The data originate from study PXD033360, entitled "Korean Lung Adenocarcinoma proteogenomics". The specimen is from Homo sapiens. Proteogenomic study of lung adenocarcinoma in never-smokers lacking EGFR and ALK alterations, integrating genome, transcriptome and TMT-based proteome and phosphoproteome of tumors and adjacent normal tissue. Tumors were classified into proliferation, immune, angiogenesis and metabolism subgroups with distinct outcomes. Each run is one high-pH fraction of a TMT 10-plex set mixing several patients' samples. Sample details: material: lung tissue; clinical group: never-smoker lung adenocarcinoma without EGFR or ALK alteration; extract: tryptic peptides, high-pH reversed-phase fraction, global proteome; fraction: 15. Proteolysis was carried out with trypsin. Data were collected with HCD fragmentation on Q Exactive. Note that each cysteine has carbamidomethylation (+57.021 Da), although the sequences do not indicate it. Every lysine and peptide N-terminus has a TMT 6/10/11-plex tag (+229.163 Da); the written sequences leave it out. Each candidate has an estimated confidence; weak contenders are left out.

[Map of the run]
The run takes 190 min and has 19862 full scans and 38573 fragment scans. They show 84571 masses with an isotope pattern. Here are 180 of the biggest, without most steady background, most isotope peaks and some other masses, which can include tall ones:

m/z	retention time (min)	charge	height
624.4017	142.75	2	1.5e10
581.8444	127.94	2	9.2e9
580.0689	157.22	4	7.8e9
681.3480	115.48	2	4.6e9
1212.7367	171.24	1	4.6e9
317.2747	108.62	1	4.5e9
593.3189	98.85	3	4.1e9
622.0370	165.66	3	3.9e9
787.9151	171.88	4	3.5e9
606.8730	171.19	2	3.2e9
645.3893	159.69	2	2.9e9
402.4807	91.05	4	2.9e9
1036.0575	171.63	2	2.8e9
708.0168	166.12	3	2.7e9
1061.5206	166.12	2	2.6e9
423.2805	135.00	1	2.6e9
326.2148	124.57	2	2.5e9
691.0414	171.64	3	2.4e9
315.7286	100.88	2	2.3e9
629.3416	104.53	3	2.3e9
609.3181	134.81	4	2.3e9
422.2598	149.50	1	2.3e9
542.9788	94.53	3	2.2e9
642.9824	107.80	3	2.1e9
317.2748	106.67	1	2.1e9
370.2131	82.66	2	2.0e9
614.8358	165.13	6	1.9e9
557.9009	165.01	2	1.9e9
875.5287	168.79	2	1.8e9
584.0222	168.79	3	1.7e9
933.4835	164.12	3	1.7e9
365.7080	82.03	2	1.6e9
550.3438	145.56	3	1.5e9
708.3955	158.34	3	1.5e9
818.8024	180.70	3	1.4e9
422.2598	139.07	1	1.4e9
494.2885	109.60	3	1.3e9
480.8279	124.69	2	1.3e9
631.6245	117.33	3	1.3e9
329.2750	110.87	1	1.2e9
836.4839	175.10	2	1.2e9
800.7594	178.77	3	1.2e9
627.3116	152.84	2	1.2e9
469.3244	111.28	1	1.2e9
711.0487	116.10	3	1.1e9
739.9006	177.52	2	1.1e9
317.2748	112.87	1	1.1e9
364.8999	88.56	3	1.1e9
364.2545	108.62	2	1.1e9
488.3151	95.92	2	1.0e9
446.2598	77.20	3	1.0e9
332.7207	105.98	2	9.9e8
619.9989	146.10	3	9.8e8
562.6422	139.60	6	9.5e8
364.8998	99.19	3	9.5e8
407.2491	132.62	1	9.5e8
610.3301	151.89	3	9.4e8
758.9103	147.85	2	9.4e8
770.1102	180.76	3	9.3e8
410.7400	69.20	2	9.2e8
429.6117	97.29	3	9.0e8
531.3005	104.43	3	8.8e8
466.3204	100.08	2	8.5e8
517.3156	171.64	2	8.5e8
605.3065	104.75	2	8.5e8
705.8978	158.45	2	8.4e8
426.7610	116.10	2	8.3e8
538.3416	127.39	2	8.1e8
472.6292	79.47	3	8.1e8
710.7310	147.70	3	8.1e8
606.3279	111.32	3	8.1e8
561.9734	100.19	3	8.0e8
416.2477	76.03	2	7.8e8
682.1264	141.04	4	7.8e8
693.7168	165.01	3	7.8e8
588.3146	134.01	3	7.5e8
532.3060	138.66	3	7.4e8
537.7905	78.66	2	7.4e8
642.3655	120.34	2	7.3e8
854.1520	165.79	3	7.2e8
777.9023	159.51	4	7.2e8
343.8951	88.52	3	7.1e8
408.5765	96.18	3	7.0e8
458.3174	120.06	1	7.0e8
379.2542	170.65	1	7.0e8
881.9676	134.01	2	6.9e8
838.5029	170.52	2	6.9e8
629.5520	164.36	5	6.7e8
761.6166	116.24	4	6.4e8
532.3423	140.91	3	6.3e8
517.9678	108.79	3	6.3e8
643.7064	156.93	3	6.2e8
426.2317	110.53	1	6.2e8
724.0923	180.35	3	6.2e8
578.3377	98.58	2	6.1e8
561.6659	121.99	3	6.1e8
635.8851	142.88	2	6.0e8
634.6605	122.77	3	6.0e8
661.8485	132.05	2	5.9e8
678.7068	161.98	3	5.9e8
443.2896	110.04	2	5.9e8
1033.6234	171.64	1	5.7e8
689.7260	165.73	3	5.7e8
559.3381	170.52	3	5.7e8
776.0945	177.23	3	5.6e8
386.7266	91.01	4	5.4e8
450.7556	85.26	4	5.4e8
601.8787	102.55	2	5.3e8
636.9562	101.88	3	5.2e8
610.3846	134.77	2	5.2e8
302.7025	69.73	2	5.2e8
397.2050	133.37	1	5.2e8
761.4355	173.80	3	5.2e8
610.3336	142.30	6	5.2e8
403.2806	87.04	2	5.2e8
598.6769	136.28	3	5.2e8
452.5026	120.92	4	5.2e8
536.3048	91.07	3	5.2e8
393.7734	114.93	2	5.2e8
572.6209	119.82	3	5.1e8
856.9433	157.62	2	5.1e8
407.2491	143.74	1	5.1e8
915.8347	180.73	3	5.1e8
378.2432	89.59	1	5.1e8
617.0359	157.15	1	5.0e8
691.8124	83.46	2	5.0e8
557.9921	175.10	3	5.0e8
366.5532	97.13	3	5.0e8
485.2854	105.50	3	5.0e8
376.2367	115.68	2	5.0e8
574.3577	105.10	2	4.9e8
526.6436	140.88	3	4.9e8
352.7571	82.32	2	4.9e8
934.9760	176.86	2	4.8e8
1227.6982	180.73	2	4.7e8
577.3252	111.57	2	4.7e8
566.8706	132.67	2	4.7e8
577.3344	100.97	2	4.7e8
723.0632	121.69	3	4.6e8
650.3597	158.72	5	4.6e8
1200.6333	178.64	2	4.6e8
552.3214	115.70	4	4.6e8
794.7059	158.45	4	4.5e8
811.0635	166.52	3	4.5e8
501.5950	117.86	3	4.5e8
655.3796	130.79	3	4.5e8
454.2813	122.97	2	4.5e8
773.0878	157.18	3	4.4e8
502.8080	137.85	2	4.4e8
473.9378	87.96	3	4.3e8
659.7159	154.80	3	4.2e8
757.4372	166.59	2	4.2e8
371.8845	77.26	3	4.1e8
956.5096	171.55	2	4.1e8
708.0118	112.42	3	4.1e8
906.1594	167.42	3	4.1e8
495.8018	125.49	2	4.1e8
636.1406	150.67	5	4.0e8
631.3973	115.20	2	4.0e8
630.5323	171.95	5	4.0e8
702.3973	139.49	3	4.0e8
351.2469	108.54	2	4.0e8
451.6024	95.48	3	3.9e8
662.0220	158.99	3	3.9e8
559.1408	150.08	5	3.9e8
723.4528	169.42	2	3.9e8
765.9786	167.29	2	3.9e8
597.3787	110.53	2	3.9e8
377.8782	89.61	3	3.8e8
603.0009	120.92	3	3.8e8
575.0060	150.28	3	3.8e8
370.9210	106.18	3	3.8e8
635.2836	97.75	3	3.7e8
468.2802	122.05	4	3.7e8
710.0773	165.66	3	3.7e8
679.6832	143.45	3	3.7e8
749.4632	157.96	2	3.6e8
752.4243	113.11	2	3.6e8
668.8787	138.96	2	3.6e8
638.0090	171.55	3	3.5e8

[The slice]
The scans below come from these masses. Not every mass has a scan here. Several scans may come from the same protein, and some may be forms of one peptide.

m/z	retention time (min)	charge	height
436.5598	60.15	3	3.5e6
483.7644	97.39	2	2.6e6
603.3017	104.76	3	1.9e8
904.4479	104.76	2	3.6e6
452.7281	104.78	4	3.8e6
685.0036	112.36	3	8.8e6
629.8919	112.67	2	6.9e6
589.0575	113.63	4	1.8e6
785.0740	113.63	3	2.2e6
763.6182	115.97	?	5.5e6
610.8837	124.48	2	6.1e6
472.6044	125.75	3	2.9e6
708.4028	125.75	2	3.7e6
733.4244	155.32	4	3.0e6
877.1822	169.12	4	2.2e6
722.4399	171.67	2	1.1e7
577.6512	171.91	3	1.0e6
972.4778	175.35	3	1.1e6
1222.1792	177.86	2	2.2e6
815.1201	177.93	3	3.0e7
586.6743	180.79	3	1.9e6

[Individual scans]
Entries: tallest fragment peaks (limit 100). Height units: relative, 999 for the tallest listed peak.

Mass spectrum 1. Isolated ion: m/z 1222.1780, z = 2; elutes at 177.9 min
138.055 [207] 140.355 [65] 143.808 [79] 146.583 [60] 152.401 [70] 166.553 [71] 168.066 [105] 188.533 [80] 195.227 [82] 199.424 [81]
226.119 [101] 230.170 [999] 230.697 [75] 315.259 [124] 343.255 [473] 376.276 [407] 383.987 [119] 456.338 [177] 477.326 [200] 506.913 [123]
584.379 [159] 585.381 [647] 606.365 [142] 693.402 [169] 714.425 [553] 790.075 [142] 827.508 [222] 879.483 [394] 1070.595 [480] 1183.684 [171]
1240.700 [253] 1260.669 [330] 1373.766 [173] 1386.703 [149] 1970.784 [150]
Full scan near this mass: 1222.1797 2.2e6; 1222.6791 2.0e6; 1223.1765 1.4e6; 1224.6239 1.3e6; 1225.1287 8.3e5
Assignments: 226.12 = int(PQ), 230.17 = whole tag, 315.26 = a1, 343.26 = b1, 376.28 = y1, 456.34 = b2, 477.33 = y2, 585.38 = b3, 606.37 = y3, 693.40 = y4, 714.43 = b4, 827.51 = b5, 879.48 = y5, 1070.60 = b7, 1183.68 = b8, 1240.70 = b9, 1260.67 = y9, 1373.77 = y10
Top candidate: IIEELQDLGPQVWSETK - very high, 99%
From: Protein OS-9 (OS9, Q13438)

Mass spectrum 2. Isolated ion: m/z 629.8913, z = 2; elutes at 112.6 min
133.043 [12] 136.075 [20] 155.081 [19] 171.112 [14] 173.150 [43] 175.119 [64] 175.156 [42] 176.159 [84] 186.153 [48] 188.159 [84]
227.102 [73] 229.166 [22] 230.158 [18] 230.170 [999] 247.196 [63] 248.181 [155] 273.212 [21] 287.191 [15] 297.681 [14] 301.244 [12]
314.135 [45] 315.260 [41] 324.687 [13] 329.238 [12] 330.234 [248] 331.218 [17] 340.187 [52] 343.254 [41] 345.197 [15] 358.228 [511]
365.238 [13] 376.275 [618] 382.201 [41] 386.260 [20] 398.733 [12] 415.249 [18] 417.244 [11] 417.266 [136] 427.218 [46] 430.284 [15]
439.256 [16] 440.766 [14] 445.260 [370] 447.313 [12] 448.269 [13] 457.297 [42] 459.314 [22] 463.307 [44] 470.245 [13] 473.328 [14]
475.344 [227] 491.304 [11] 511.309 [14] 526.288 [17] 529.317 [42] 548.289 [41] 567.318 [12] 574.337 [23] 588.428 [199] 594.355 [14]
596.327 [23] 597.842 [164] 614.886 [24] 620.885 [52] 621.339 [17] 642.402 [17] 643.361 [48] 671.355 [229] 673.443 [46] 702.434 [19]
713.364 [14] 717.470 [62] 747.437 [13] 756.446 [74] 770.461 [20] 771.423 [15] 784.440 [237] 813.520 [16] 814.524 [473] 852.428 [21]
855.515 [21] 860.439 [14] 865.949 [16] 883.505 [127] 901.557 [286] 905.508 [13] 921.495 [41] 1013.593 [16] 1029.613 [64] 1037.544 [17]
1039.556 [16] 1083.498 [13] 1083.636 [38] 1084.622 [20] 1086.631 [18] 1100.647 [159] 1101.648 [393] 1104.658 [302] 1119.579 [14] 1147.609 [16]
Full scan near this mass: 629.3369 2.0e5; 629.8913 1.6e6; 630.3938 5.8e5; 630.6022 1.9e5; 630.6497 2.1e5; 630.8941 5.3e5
Assignments: 227.10 = int(PE), 230.17 = whole tag, 314.14 = int(SPE), 330.23 = a1, 340.19 = int(PEL), 358.23 = b1, 376.28 = y1, 417.27 = a2, 427.22 = int(SPEL), 439.26 = int(PELV), 445.26 = b2, 475.34 = y2, 588.43 = y3, 620.89 = prec-H2O^2, 643.36 = a4, 671.36 = b4, 717.47 = y4, 756.45 = a5, 784.44 = b5, 814.52 = y5, 855.52 = a6, 883.51 = b6, 901.56 = y6
Top candidate: QSPELVK - very high, 99%
From: Protein OS-9 (OS9, Q13438)
Probably co-isolated: TPTLQPTPEVHNGLR [z=3] - 175.12 = y1, 529.32 = b3, 596.33 = y5, 642.40 = b4, 770.46 = b5, 921.50 = y8

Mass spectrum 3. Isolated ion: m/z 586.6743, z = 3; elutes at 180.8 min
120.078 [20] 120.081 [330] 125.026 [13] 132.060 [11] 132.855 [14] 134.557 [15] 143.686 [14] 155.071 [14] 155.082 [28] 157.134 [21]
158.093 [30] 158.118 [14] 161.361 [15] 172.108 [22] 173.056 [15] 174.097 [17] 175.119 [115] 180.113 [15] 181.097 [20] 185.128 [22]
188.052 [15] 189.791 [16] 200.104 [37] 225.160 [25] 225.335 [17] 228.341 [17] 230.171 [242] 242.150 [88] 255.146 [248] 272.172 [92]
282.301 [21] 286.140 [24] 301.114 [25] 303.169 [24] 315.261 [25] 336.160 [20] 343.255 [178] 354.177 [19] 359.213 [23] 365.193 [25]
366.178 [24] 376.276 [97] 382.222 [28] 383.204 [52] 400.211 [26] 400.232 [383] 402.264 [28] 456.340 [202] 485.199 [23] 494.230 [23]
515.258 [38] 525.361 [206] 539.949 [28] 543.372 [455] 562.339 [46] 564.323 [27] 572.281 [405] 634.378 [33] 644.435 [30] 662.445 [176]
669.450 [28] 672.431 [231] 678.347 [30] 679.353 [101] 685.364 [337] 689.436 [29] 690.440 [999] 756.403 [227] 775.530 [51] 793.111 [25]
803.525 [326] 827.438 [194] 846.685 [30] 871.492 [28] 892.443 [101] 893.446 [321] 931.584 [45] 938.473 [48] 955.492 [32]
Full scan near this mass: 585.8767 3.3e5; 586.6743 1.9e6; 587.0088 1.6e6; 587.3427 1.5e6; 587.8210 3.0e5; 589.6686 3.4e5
Assignments: 120.08 = Imm-F, 157.13 = int(AL-CO), 158.09 = y1-NH3, 172.11 = int(QA-CO), 173.06 = int(GD), 175.12 = y1, 185.13 = int(AL), 200.10 = int(QA), 230.17 = whole tag, 242.15 = int(IQ), 255.15 = y2-NH3, 272.17 = y2, 286.14 = int(LGD), 301.11 = int(GDQ), 315.26 = a1, 343.26 = b1, 382.22 = y3-H2O, 383.20 = y3-NH3, 400.23 = y3, 456.34 = b2, 515.26 = y4, 525.36 = b3-H2O, 543.37 = b3, 572.28 = y5, 662.45 = a4, 672.43 = b4-H2O, 685.36 = y6, 690.44 = b4, 756.40 = y7, 775.53 = a5, 803.53 = b5, 827.44 = y8, 931.58 = b6, 938.47 = y9-NH3, 955.49 = y9
Top candidate: LLSFIQAALGDQPR - very high, 99%
From: U5 small nuclear ribonucleoprotein 200 kDa helicase (SNRNP200, O75643)

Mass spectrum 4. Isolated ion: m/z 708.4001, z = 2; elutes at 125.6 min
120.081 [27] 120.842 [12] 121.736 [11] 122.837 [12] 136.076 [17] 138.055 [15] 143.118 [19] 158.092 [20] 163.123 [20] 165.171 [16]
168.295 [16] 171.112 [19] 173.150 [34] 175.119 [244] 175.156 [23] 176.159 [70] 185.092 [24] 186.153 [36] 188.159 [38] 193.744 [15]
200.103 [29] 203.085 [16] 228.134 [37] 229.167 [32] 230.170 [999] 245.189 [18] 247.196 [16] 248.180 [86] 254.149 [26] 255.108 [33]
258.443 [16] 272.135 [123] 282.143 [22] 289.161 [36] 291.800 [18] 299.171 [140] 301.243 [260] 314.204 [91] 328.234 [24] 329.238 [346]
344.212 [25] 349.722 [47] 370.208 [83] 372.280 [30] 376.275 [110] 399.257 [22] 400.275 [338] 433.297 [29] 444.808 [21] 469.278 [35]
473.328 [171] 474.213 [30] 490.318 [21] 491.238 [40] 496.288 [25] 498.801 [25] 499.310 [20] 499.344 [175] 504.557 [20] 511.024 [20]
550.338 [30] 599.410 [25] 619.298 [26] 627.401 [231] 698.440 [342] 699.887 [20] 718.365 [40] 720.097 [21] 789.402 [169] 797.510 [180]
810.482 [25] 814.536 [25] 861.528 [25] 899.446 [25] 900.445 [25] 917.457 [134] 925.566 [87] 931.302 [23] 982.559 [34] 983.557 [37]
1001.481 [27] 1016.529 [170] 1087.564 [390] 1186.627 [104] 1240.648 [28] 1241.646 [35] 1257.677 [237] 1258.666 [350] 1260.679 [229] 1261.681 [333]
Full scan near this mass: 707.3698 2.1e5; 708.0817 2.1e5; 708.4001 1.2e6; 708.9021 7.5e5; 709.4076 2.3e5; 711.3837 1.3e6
Assignments: 143.12 = int(AV-CO), 158.09 = y1-NH3, 171.11 = int(AV), 175.12 = y1, 200.10 = int(QA), 203.09 = int(AM), 228.13 = int(VQ), 230.17 = whole tag, 272.14 = y2-NH3, 289.16 = y2, 299.17 = int(AVQ), 301.24 = a1, 329.24 = b1, 370.21 = int(AVQA), 372.28 = a2, 400.28 = b2, 474.21 = y4-NH3, 491.24 = y4, 499.34 = b3, 599.41 = a4, 619.30 = y5, 627.40 = b4, 698.44 = b5, 699.89 = prec-NH3^2, 718.37 = y6, 789.40 = y7, 797.51 = b6, 917.46 = y8, 925.57 = b7, 1016.53 = y9, 1087.56 = y10
Top candidate: VAVQAVQAMNR - very high, 99%
From: Guanylate kinase (GUK1, Q16774)

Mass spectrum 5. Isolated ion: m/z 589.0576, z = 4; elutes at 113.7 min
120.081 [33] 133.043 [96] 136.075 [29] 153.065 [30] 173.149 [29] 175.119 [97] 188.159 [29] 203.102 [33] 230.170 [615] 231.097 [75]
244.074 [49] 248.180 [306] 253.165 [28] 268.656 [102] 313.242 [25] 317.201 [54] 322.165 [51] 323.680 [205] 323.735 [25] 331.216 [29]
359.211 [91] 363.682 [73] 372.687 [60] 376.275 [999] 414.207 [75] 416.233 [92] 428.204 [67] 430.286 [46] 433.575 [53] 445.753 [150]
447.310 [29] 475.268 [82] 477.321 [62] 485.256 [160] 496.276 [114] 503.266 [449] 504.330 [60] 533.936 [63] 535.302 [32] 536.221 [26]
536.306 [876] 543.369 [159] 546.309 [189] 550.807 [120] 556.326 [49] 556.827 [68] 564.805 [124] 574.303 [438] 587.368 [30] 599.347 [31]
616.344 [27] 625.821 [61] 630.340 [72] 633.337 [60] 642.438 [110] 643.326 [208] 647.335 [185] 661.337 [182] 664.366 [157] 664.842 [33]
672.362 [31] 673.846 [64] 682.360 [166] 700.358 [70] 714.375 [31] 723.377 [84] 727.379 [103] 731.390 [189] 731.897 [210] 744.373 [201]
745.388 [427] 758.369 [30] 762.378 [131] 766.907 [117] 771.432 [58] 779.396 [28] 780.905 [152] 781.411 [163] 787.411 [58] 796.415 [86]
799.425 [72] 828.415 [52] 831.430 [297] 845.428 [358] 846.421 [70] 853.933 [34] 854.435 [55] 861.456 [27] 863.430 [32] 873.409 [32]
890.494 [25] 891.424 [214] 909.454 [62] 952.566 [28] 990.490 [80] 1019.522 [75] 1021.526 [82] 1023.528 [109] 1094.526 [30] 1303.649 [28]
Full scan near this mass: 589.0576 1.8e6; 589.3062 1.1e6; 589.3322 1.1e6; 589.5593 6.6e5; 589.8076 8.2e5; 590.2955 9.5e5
Assignments: 133.04 = Imm-C(cam), 203.10 = int(TE-CO), 230.17 = whole tag, 231.10 = int(TE), 268.66 = y2^2, 331.22 = a1, 359.21 = b1, 376.28 = y1, 416.23 = b2, 475.27 = a3, 485.26 = b3-H2O, 503.27 = b3, 536.31 = y2, 546.31 = a4, 574.30 = b4, 625.82 = y8^2, 630.34 = b10^2, 633.34 = a5, 643.33 = b5-H2O, 647.34 = y3-NH3, 661.34 = b5, 664.37 = y3, 672.36 = b11-NH3^2, 673.85 = y9-NH3^2, 682.36 = y9^2, 723.38 = y10-NH3^2, 731.90 = y10^2, 744.37 = b6-H2O, 745.39 = b12^2, 762.38 = b6, 780.91 = b13^2, 781.41 = b13^2 iso1, 787.41 = y11-H2O^2, 796.42 = y11^2, 845.43 = b14^2, 846.42 = y5-H2O, 863.43 = a7, 873.41 = b7-H2O, 891.42 = b7, 909.45 = b15^2, 990.49 = b8, 1094.53 = y7
Top candidate: EGSASTEVLRTEAEQCK - very high, 99%
From: U5 small nuclear ribonucleoprotein 200 kDa helicase (SNRNP200, O75643)
Probably co-isolated: SLLVCNSR [z=2] - 175.12 = y1, 430.29 = b2, 536.22 = y4, 543.37 = b3, 642.44 = b4, 861.46 = y7

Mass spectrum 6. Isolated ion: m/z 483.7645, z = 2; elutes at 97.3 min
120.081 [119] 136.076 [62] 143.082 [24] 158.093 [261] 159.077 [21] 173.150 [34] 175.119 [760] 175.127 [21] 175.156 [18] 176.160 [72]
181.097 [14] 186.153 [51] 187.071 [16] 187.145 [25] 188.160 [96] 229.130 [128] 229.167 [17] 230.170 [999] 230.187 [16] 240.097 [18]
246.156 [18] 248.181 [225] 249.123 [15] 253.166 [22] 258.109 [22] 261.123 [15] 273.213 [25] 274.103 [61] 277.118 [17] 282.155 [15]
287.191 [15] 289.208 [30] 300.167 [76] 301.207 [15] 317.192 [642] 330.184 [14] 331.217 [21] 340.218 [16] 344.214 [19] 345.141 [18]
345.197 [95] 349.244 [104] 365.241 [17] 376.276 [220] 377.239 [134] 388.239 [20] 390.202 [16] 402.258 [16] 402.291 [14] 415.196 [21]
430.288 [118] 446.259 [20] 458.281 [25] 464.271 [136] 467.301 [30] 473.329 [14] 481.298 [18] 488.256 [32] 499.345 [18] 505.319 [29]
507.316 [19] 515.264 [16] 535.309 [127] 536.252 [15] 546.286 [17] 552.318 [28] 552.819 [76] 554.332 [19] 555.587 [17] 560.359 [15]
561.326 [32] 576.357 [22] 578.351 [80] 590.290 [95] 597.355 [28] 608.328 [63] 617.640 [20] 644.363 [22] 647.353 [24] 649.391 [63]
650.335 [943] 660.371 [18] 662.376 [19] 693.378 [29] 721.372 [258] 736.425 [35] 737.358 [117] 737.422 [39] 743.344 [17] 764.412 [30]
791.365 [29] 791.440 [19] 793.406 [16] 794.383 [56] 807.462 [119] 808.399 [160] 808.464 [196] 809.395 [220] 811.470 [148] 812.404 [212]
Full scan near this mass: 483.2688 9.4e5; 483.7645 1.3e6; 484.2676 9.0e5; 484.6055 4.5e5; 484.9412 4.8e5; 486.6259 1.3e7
Assignments: 120.08 = Imm-F, 143.08 = int(AA), 158.09 = y1-NH3, 159.08 = int(SA), 175.12 = y1, 187.07 = int(AD), 229.13 = y2-NH3, 230.17 = whole tag, 246.16 = y2, 258.11 = int(ADA), 274.10 = int(SAD), 300.17 = y3-NH3, 317.19 = y3, 345.14 = int(SADA), 349.24 = a1, 377.24 = b1, 415.20 = y4-NH3, 446.26 = b2-H2O, 464.27 = b2, 507.32 = a3, 535.31 = b3, 590.29 = y6, 650.34 = b4, 693.38 = a5, 721.37 = b5
Top candidate: FSADAAR - high, 95%
From: Probable ATP-dependent RNA helicase DDX52 (DDX52, Q9Y2R4)

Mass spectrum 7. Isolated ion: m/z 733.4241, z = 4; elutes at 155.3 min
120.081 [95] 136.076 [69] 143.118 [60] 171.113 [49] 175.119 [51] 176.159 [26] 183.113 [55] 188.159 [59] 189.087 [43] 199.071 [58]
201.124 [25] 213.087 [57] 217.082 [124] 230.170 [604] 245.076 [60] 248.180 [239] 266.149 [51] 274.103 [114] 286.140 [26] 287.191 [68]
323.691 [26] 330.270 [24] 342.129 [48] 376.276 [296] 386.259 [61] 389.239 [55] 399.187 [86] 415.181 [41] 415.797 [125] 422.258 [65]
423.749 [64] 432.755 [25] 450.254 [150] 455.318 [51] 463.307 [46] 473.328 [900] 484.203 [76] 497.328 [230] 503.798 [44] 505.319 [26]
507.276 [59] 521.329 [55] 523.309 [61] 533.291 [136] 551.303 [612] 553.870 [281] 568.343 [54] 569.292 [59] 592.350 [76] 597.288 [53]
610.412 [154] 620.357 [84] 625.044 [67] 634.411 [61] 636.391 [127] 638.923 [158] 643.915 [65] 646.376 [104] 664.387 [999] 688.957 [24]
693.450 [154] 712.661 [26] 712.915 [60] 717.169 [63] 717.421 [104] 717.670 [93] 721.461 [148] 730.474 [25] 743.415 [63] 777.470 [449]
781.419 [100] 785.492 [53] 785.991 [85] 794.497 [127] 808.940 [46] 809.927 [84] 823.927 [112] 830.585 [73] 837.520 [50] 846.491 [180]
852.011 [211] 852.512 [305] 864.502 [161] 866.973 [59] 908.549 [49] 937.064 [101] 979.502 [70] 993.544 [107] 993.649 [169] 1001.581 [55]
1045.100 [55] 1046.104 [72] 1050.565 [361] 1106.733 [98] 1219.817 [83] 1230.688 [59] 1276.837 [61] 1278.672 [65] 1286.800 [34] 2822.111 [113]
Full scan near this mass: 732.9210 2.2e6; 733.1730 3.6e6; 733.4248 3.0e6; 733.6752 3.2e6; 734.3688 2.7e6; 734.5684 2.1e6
Assignments: 136.08 = Imm-Y, 143.12 = int(GI-CO), 171.11 = int(GI), 183.11 = int(LS-H2O), 189.09 = int(SE-CO), 199.07 = int(SE-H2O), 201.12 = int(LS), 217.08 = int(SE), 230.17 = whole tag, 245.08 = int(DE), 274.10 = int(SEG), 286.14 = int(GID), 287.19 = b1, 376.28 = y1, 415.18 = int(EGID), 415.80 = y3^2, 422.26 = a2, 450.25 = b2, 455.32 = y2-H2O, 473.33 = y2, 497.33 = y4^2, 521.33 = int(YK), 523.31 = a3, 533.29 = b3-H2O, 551.30 = b3, 553.87 = y5^2, 610.41 = y6^2, 634.41 = int(IYK), 636.39 = a4, 638.92 = y7^2, 646.38 = y13^3, 664.39 = b4, 717.17 = prec-CH4SO^4, 717.42 = prec-CH4SO^4 iso1, 717.67 = prec-CH4SO^4 iso2, 777.47 = b5, 830.59 = y3, 846.49 = b6-H2O, 864.50 = b6, 993.54 = b7, 993.65 = y4, 1050.57 = b8, 1106.73 = y5, 1219.82 = y6, 1276.84 = y7, 1278.67 = b10
Top candidate: GYTLLSEGIDEM(ox)VGIIYKPK as its M+1 isotope - high, 90%
From: U5 small nuclear ribonucleoprotein 200 kDa helicase (SNRNP200, O75643)

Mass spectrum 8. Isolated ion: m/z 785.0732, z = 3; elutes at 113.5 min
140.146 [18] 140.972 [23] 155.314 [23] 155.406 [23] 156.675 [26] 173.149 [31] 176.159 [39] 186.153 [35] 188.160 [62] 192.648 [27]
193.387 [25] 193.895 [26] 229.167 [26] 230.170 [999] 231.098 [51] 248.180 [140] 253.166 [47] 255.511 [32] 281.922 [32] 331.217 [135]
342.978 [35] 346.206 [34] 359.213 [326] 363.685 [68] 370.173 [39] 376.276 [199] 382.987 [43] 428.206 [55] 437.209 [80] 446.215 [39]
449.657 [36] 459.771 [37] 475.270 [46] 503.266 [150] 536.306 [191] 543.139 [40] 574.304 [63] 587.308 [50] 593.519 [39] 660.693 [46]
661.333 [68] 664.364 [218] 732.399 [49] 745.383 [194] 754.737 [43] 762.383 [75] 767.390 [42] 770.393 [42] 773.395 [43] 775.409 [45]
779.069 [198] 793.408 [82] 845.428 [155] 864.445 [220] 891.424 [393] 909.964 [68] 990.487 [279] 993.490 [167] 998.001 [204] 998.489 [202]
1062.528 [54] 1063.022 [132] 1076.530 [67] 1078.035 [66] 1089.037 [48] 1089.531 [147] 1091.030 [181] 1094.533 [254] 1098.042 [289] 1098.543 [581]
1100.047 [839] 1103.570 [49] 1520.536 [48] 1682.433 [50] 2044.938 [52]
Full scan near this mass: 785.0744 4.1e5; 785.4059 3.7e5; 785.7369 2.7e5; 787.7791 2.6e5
The same neutral mass as scan 5, in a different charge state and at about the same time. Recurring here: that scan's b7, b8, b12^2, b14^2, y1, y2, y3 and y7.
Assignments: 230.17 = whole tag, 231.10 = int(TE), 331.22 = a1, 359.21 = b1, 376.28 = y1, 475.27 = a3, 503.27 = b3, 536.31 = y2, 574.30 = b4, 661.33 = b5, 664.36 = y3, 745.38 = b12^2, 762.38 = b6, 779.07 = prec-H2O^3, 793.41 = y4, 845.43 = b14^2, 864.45 = y5, 891.42 = b7, 990.49 = b8, 993.49 = y6, 998.00 = y16^2, 1076.53 = y7-H2O, 1094.53 = y7, 1103.57 = b9
Top candidate: EGSASTEVLRTEAEQCK - very high, 99%
From: U5 small nuclear ribonucleoprotein 200 kDa helicase (SNRNP200, O75643)

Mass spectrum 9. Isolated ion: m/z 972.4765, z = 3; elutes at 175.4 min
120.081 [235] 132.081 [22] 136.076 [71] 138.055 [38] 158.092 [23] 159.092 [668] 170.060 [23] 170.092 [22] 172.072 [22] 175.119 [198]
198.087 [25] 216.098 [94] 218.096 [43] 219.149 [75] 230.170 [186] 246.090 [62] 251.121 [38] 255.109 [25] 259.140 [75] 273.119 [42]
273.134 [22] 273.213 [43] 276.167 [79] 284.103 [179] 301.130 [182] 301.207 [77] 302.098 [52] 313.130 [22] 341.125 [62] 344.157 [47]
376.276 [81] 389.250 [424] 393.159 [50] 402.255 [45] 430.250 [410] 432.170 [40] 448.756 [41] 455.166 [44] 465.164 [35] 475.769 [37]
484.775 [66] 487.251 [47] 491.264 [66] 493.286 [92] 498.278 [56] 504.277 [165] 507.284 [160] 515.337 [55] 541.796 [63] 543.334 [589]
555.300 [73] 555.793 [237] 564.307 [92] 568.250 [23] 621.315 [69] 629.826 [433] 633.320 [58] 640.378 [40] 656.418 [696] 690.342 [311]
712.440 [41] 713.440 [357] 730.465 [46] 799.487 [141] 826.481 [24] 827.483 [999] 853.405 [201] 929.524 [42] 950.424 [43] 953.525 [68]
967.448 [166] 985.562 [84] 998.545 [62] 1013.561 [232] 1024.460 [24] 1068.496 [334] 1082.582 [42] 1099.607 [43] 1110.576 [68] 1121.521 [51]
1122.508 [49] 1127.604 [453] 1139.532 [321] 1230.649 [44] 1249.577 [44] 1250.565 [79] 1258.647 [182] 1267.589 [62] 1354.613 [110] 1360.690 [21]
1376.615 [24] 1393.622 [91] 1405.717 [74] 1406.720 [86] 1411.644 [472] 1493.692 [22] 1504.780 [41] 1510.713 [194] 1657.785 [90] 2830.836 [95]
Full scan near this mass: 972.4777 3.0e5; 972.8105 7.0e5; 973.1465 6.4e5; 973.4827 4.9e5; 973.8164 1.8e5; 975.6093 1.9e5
Assignments: 120.08 = Imm-F, 136.08 = Imm-Y, 158.09 = y1-NH3, 159.09 = Imm-W, 172.07 = int(GN), 175.12 = y1, 198.09 = int(SQ-H2O), 216.10 = int(SQ), 218.10 = int(NM-CO), 230.17 = whole tag, 246.09 = int(NM), 255.11 = int(GSQ-H2O), 259.14 = y2-NH3, 273.12 = int(GSQ), 273.13 = int(NW-CO), 273.21 = a1, 276.17 = y2, 301.13 = int(NW), 301.21 = b1, 302.10 = int(GED), 344.16 = int(GSQA), 389.25 = y3, 393.16 = int(NMF), 402.26 = a2, 430.25 = b2, 432.17 = int(WNM), 465.16 = int(YGED), 487.25 = y4-NH3, 504.28 = y4, 515.34 = a3, 543.33 = b3, 633.32 = y5, 656.42 = b4, 690.34 = y6, 713.44 = b5, 799.49 = a6, 827.48 = b6, 853.41 = y7, 950.42 = y8-NH3, 967.45 = y8, 985.56 = a7, 1013.56 = b7, 1068.50 = y9, 1099.61 = a8, 1110.58 = b8-NH3, 1121.52 = y10-H2O, 1122.51 = y10-NH3, 1127.60 = b8, 1139.53 = y10, 1230.65 = a9, 1249.58 = y11-H2O, 1250.57 = y11-NH3, 1258.65 = b9, 1267.59 = y11, 1354.61 = y12, 1393.62 = y13-H2O, 1405.72 = b10, 1406.72 = b10 iso1, 1411.64 = y13, 1493.69 = y14-NH3, 1504.78 = b11, 1510.71 = y14, 1657.79 = y15
Top candidate: AEILGNWNMFVGSQATNYGEDLTR - very high, 99%
From: Reticulocalbin-3 (RCN3, Q96D15)

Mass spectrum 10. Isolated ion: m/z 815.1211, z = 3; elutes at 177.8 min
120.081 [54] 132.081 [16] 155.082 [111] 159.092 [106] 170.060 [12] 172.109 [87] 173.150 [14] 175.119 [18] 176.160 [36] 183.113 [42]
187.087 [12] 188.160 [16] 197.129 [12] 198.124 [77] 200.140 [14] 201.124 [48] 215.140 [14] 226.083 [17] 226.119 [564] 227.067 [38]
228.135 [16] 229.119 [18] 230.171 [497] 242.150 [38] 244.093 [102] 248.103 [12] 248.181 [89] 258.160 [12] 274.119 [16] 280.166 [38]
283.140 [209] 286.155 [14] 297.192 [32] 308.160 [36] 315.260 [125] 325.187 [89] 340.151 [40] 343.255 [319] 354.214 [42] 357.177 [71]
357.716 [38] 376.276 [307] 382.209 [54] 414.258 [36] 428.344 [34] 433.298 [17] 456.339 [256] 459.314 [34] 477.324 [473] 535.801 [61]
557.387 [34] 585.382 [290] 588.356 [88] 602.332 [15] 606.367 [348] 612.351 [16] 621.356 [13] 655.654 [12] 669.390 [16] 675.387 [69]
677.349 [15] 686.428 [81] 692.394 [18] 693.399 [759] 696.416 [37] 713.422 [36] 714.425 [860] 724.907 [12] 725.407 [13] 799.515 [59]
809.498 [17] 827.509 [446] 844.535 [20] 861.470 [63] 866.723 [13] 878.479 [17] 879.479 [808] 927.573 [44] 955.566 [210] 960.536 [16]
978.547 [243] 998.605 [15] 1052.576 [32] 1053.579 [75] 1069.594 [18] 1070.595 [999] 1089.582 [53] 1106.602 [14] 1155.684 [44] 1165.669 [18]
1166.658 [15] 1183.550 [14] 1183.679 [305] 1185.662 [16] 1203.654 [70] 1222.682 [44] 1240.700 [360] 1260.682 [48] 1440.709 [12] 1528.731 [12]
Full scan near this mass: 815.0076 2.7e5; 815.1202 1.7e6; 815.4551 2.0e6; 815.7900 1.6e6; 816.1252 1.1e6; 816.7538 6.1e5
Same neutral mass as scan 1, in a different charge state and at about the same time. Recurring here: that scan's b8, b9, y1, y2, y3, y4, y5 and y9.
Assignments: 155.08 = int(GP), 159.09 = Imm-W, 198.12 = int(PQ-CO), 200.14 = int(QV-CO), 201.12 = int(DL-CO), 226.12 = int(PQ), 228.14 = int(QV), 229.12 = int(DL), 230.17 = whole tag, 242.15 = int(LQ), 244.09 = int(QD), 258.16 = int(VW-CO), 274.12 = int(WS), 283.14 = int(GPQ), 286.16 = int(VW), 315.26 = a1, 325.19 = int(PQV), 343.26 = b1, 357.18 = int(LQD), 376.28 = y1, 382.21 = int(GPQV), 428.34 = a2, 456.34 = b2, 459.31 = y2-H2O, 477.32 = y2, 557.39 = a3, 585.38 = b3, 588.36 = y3-H2O, 602.33 = y8^2, 606.37 = y3, 675.39 = y4-H2O, 686.43 = a4, 693.40 = y4, 696.42 = b4-H2O, 714.43 = b4, 799.52 = a5, 809.50 = b5-H2O, 827.51 = b5, 861.47 = y5-H2O, 879.48 = y5, 927.57 = a6, 955.57 = b6, 960.54 = y6-H2O, 978.55 = y6, 1052.58 = b7-H2O, 1070.60 = b7, 1089.58 = y7-NH3, 1106.60 = y7, 1155.68 = a8, 1165.67 = b8-H2O, 1166.66 = b8-NH3, 1183.68 = b8, 1203.65 = y8, 1222.68 = b9-H2O, 1240.70 = b9, 1260.68 = y9
Top candidate: IIEELQDLGPQVWSETK - very high, 99%
From: Protein OS-9 (OS9, Q13438)

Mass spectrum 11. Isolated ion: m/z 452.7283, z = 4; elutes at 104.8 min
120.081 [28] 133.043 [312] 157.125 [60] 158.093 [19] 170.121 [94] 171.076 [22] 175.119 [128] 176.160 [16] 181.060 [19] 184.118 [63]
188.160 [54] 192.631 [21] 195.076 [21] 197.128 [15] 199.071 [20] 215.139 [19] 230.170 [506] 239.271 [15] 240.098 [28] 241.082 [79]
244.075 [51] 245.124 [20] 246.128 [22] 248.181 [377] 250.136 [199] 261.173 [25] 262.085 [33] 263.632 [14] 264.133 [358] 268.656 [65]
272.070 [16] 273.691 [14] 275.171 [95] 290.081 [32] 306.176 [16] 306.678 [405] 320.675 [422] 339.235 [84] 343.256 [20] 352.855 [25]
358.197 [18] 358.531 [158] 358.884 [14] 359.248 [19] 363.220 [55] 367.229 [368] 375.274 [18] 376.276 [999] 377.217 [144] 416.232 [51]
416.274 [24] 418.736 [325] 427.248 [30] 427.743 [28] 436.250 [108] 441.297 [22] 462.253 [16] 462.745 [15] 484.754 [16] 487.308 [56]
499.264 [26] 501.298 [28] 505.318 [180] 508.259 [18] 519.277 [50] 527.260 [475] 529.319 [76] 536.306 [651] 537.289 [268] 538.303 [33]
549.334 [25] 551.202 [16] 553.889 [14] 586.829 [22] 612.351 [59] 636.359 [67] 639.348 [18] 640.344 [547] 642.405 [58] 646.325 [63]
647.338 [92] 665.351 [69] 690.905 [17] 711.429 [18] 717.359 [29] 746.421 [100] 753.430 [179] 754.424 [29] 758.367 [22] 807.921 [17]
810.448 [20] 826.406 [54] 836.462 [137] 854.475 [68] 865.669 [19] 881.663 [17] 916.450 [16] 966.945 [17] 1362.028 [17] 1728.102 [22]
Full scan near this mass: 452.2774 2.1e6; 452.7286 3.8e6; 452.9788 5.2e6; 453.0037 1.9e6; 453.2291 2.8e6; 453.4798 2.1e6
Assignments: 133.04 = Imm-C(cam), 184.12 = b1^2, 197.13 = int(LT-H2O), 215.14 = int(LT), 230.17 = whole tag, 244.08 = int(TC-H2O), 262.09 = int(TC), 264.13 = b2^2, 268.66 = y2^2, 272.07 = int(CE-H2O), 290.08 = int(CE), 320.68 = b3^2, 339.24 = a1, 359.25 = y1-NH3, 367.23 = b1, 376.28 = y1, 377.22 = b4^2, 418.74 = b5-H2O^2, 427.74 = b5^2, 499.26 = a2, 519.28 = y2-NH3, 527.26 = b2, 536.31 = y2, 612.35 = a3, 640.34 = b3, 647.34 = y3-H2O, 665.35 = y3, 753.43 = b4, 836.46 = b5-H2O, 854.48 = b5
Top candidate: HCLLTCEECK - very high, 99%
From: OCIA domain-containing protein 2 (OCIAD2, Q56VL3)

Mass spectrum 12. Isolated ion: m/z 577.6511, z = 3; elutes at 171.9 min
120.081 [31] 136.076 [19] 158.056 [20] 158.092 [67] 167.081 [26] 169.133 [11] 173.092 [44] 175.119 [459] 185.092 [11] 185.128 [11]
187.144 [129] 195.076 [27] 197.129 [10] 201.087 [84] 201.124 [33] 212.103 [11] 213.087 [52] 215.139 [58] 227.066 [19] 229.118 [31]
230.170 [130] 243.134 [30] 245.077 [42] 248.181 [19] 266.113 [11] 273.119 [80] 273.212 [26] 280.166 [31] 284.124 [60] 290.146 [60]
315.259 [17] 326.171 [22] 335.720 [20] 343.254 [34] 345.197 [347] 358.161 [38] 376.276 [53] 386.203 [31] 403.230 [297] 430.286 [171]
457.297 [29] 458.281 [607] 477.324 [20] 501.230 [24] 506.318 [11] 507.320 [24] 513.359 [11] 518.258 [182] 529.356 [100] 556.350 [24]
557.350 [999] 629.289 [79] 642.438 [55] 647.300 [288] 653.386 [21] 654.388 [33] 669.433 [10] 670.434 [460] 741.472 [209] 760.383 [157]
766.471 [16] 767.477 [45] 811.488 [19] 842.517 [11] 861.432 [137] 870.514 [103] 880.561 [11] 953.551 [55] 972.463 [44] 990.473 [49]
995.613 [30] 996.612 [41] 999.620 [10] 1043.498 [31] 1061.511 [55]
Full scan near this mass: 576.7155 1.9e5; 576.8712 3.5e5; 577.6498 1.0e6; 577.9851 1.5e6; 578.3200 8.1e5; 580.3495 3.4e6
Assignments: 158.09 = y1-NH3, 173.09 = int(AE-CO), 175.12 = y1, 185.13 = int(IA), 187.14 = int(TL-CO), 197.13 = int(TL-H2O), 201.09 = int(AE), 201.12 = int(DL-CO), 215.14 = int(TL), 227.07 = int(ED-H2O), 229.12 = int(DL), 230.17 = whole tag, 243.13 = int(LE), 245.08 = int(ED), 273.12 = y2-NH3, 290.15 = y2, 345.20 = b1, 358.16 = int(LED), 386.20 = y3-NH3, 403.23 = y3, 430.29 = a2, 458.28 = b2, 501.23 = y4-NH3, 518.26 = y4, 529.36 = a3, 557.35 = b3, 629.29 = y5-H2O, 642.44 = a4, 647.30 = y5, 670.43 = b4, 741.47 = b5, 760.38 = y6, 842.52 = a6, 861.43 = y7, 870.51 = b6, 953.55 = b7-H2O, 972.46 = y8-H2O, 990.47 = y8, 1043.50 = y9-H2O, 1061.51 = y9
Top candidate: DIVIAETLEDLDR - very high, 99%
From: Reticulocalbin-3 (RCN3, Q96D15)

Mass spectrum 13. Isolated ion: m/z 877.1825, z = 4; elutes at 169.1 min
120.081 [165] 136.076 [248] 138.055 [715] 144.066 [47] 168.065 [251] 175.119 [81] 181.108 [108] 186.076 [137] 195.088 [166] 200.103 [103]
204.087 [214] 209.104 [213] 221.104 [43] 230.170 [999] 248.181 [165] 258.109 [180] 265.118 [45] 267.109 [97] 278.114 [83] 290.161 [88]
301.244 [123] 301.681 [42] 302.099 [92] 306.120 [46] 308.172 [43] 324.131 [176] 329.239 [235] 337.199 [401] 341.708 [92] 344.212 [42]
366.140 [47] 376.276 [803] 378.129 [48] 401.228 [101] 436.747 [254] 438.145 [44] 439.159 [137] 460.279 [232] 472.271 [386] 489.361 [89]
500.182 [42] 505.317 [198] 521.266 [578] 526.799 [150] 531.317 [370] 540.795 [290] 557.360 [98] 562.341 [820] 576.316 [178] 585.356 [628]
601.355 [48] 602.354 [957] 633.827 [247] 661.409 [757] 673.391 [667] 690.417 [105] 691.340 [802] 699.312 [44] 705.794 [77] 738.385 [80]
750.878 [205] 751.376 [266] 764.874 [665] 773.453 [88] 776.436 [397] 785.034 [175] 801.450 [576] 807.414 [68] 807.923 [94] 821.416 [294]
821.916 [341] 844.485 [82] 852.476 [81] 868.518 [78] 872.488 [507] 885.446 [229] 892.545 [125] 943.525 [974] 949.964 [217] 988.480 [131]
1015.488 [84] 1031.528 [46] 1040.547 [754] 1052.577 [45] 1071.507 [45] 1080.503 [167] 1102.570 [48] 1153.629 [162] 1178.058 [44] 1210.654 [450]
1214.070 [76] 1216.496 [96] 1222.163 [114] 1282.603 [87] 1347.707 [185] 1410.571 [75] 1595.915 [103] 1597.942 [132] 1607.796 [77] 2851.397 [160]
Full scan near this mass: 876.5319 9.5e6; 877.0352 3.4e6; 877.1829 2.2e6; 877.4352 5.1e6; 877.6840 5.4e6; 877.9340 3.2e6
Assignments: 120.08 = Imm-F, 136.08 = Imm-Y, 181.11 = int(AH-CO), 195.09 = int(HG), 200.10 = int(AQ), 209.10 = int(AH), 230.17 = whole tag, 258.11 = int(QE), 265.12 = int(YT), 267.11 = int(EH), 301.24 = a1, 302.10 = int(ADD), 308.17 = int(HGI), 324.13 = int(HAD), 329.24 = b1, 376.28 = y1, 378.13 = int(DDF), 439.16 = int(HADD), 460.28 = b2, 505.32 = y2, 531.32 = b3, 540.80 = b9^2, 562.34 = y3, 576.32 = b10^2, 602.35 = b4, 633.83 = b11^2, 661.41 = y4, 673.39 = b5, 691.34 = b12^2, 764.87 = b13^2, 773.45 = a6, 776.44 = y5, 785.03 = b20^3, 801.45 = b6, 821.42 = b14^2, 821.92 = b14^2 iso1, 872.49 = b7, 885.45 = b15^2, 943.53 = b8, 949.96 = b16^2, 1015.49 = b17^2, 1040.55 = y7, 1153.63 = y8, 1178.06 = y18^2, 1210.65 = y9, 1347.71 = y10, 1607.80 = y12
Top candidate: VMAAAQAAHADDFIQEMEHGIYTDVGEK - very high, 99%
From: Antigen peptide transporter 2 (TAP2, Q03519)

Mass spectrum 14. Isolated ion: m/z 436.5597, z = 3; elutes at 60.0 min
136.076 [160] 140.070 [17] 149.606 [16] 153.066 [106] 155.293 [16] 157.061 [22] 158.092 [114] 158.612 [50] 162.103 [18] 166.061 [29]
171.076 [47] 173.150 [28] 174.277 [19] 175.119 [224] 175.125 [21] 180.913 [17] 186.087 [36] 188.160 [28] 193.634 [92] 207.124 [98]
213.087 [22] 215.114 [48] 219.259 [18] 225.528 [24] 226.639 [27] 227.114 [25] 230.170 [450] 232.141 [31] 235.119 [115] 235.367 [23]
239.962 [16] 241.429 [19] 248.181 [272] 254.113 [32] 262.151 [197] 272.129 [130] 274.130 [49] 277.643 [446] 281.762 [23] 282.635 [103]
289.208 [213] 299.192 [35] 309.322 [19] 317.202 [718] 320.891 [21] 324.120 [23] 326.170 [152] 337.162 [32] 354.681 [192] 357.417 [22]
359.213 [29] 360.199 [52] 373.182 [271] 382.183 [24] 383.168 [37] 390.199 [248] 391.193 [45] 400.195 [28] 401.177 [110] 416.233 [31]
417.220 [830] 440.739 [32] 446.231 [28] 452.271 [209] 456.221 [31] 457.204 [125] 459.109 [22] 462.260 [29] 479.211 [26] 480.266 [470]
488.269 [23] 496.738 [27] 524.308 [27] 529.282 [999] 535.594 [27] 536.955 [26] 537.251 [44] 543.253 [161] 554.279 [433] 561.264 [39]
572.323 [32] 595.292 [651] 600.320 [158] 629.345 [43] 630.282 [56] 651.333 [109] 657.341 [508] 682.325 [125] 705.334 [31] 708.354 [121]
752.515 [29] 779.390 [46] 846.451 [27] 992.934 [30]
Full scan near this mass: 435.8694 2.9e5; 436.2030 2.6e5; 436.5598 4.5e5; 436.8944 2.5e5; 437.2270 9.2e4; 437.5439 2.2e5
Assignments: 158.09 = y1-NH3, 175.12 = y1, 186.09 = int(GQ), 207.12 = int(PH-CO), 213.09 = int(PD), 215.11 = y2-NH3, 230.17 = whole tag, 232.14 = y2, 235.12 = int(PH), 277.64 = y5^2, 289.21 = a1, 317.20 = b1, 326.17 = y6^2, 354.68 = y7^2, 360.20 = y3, 390.20 = y8^2, 400.20 = y4-NH3, 417.22 = y4, 446.23 = b7^2, 529.28 = b3, 537.25 = y5-NH3, 554.28 = y5, 572.32 = a4, 600.32 = b4, 629.35 = a5, 651.33 = y6, 657.34 = b5, 708.35 = y7, 779.39 = y8
Top candidate: SPDAGPHGQGR - very high, 99%
From: Reticulocalbin-3 (RCN3, Q96D15)

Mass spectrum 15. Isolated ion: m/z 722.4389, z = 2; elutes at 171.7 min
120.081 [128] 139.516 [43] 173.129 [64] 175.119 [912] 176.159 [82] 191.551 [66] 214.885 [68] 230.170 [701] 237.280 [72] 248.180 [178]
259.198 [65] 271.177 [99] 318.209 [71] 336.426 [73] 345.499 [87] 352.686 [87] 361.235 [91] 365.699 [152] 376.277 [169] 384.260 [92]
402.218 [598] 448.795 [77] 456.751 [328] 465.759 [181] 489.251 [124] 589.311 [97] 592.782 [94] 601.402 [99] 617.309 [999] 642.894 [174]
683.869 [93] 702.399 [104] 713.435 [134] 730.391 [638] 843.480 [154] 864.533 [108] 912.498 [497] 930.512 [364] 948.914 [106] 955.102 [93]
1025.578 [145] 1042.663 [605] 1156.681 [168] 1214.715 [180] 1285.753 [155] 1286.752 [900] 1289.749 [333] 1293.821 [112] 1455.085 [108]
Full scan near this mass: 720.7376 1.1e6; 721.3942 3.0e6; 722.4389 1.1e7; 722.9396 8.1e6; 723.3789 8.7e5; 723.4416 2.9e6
Assignments: 175.12 = y1, 230.17 = whole tag, 259.20 = a1, 271.18 = y2-NH3, 384.26 = y3-NH3, 402.22 = b2, 489.25 = b3, 589.31 = a4, 601.40 = y5, 617.31 = b4, 702.40 = a5, 713.44 = prec-H2O^2, 730.39 = b5, 843.48 = b6, 912.50 = b7-H2O, 930.51 = b7, 1025.58 = b8-H2O, 1042.66 = y9, 1156.68 = b9
Top candidate: GDSQIISLLLR - very high, 99%
From: Leucine-rich repeat serine/threonine-protein kinase 2 (LRRK2, Q5S007)

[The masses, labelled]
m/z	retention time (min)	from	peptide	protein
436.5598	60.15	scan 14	SPDAGPHGQGR	RCN3
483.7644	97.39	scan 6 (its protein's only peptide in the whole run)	FSADAAR	DDX52 (rests on one peptide)
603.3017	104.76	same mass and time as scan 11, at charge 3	HCLLTCEECK	OCIAD2
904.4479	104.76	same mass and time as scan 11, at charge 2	HCLLTCEECK	OCIAD2
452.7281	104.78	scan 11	HCLLTCEECK	OCIAD2
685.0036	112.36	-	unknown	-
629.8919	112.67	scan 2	QSPELVK	OS9
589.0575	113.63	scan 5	EGSASTEVLRTEAEQCK	SNRNP200
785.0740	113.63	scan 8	EGSASTEVLRTEAEQCK	SNRNP200
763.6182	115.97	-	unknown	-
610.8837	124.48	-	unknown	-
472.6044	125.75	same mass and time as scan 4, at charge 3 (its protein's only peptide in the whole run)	VAVQAVQAMNR	GUK1 (rests on one peptide)
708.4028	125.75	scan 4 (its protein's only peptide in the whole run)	VAVQAVQAMNR	GUK1 (rests on one peptide)
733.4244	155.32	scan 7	GYTLLSEGIDEM(ox)VGIIYKPK as its M+1 isotope	SNRNP200
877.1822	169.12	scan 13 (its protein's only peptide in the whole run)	VMAAAQAAHADDFIQEMEHGIYTDVGEK	TAP2 (rests on one peptide)
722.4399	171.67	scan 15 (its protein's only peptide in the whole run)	GDSQIISLLLR	LRRK2 (rests on one peptide)
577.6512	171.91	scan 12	DIVIAETLEDLDR	RCN3
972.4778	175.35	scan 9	AEILGNWNMFVGSQATNYGEDLTR	RCN3
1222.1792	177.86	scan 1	IIEELQDLGPQVWSETK	OS9
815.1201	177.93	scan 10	IIEELQDLGPQVWSETK	OS9
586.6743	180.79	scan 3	LLSFIQAALGDQPR	SNRNP200

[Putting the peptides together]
- Scans 1, 2 and 10: 2 peptides of Protein OS-9 (OS9, Q13438). These scans cover residues 272-288 and 508-514 of its 667 residues.
- Scans 3, 5, 7 and 8: 3 peptides of U5 small nuclear ribonucleoprotein 200 kDa helicase (SNRNP200, O75643). These scans cover residues 86-105, 116-129 and 754-770 of its 2136 residues.
- Scans 9, 12 and 14: 3 peptides of Reticulocalbin-3 (RCN3, Q96D15). These scans cover residues 23-33, 202-214 and 300-323 of its 328 residues.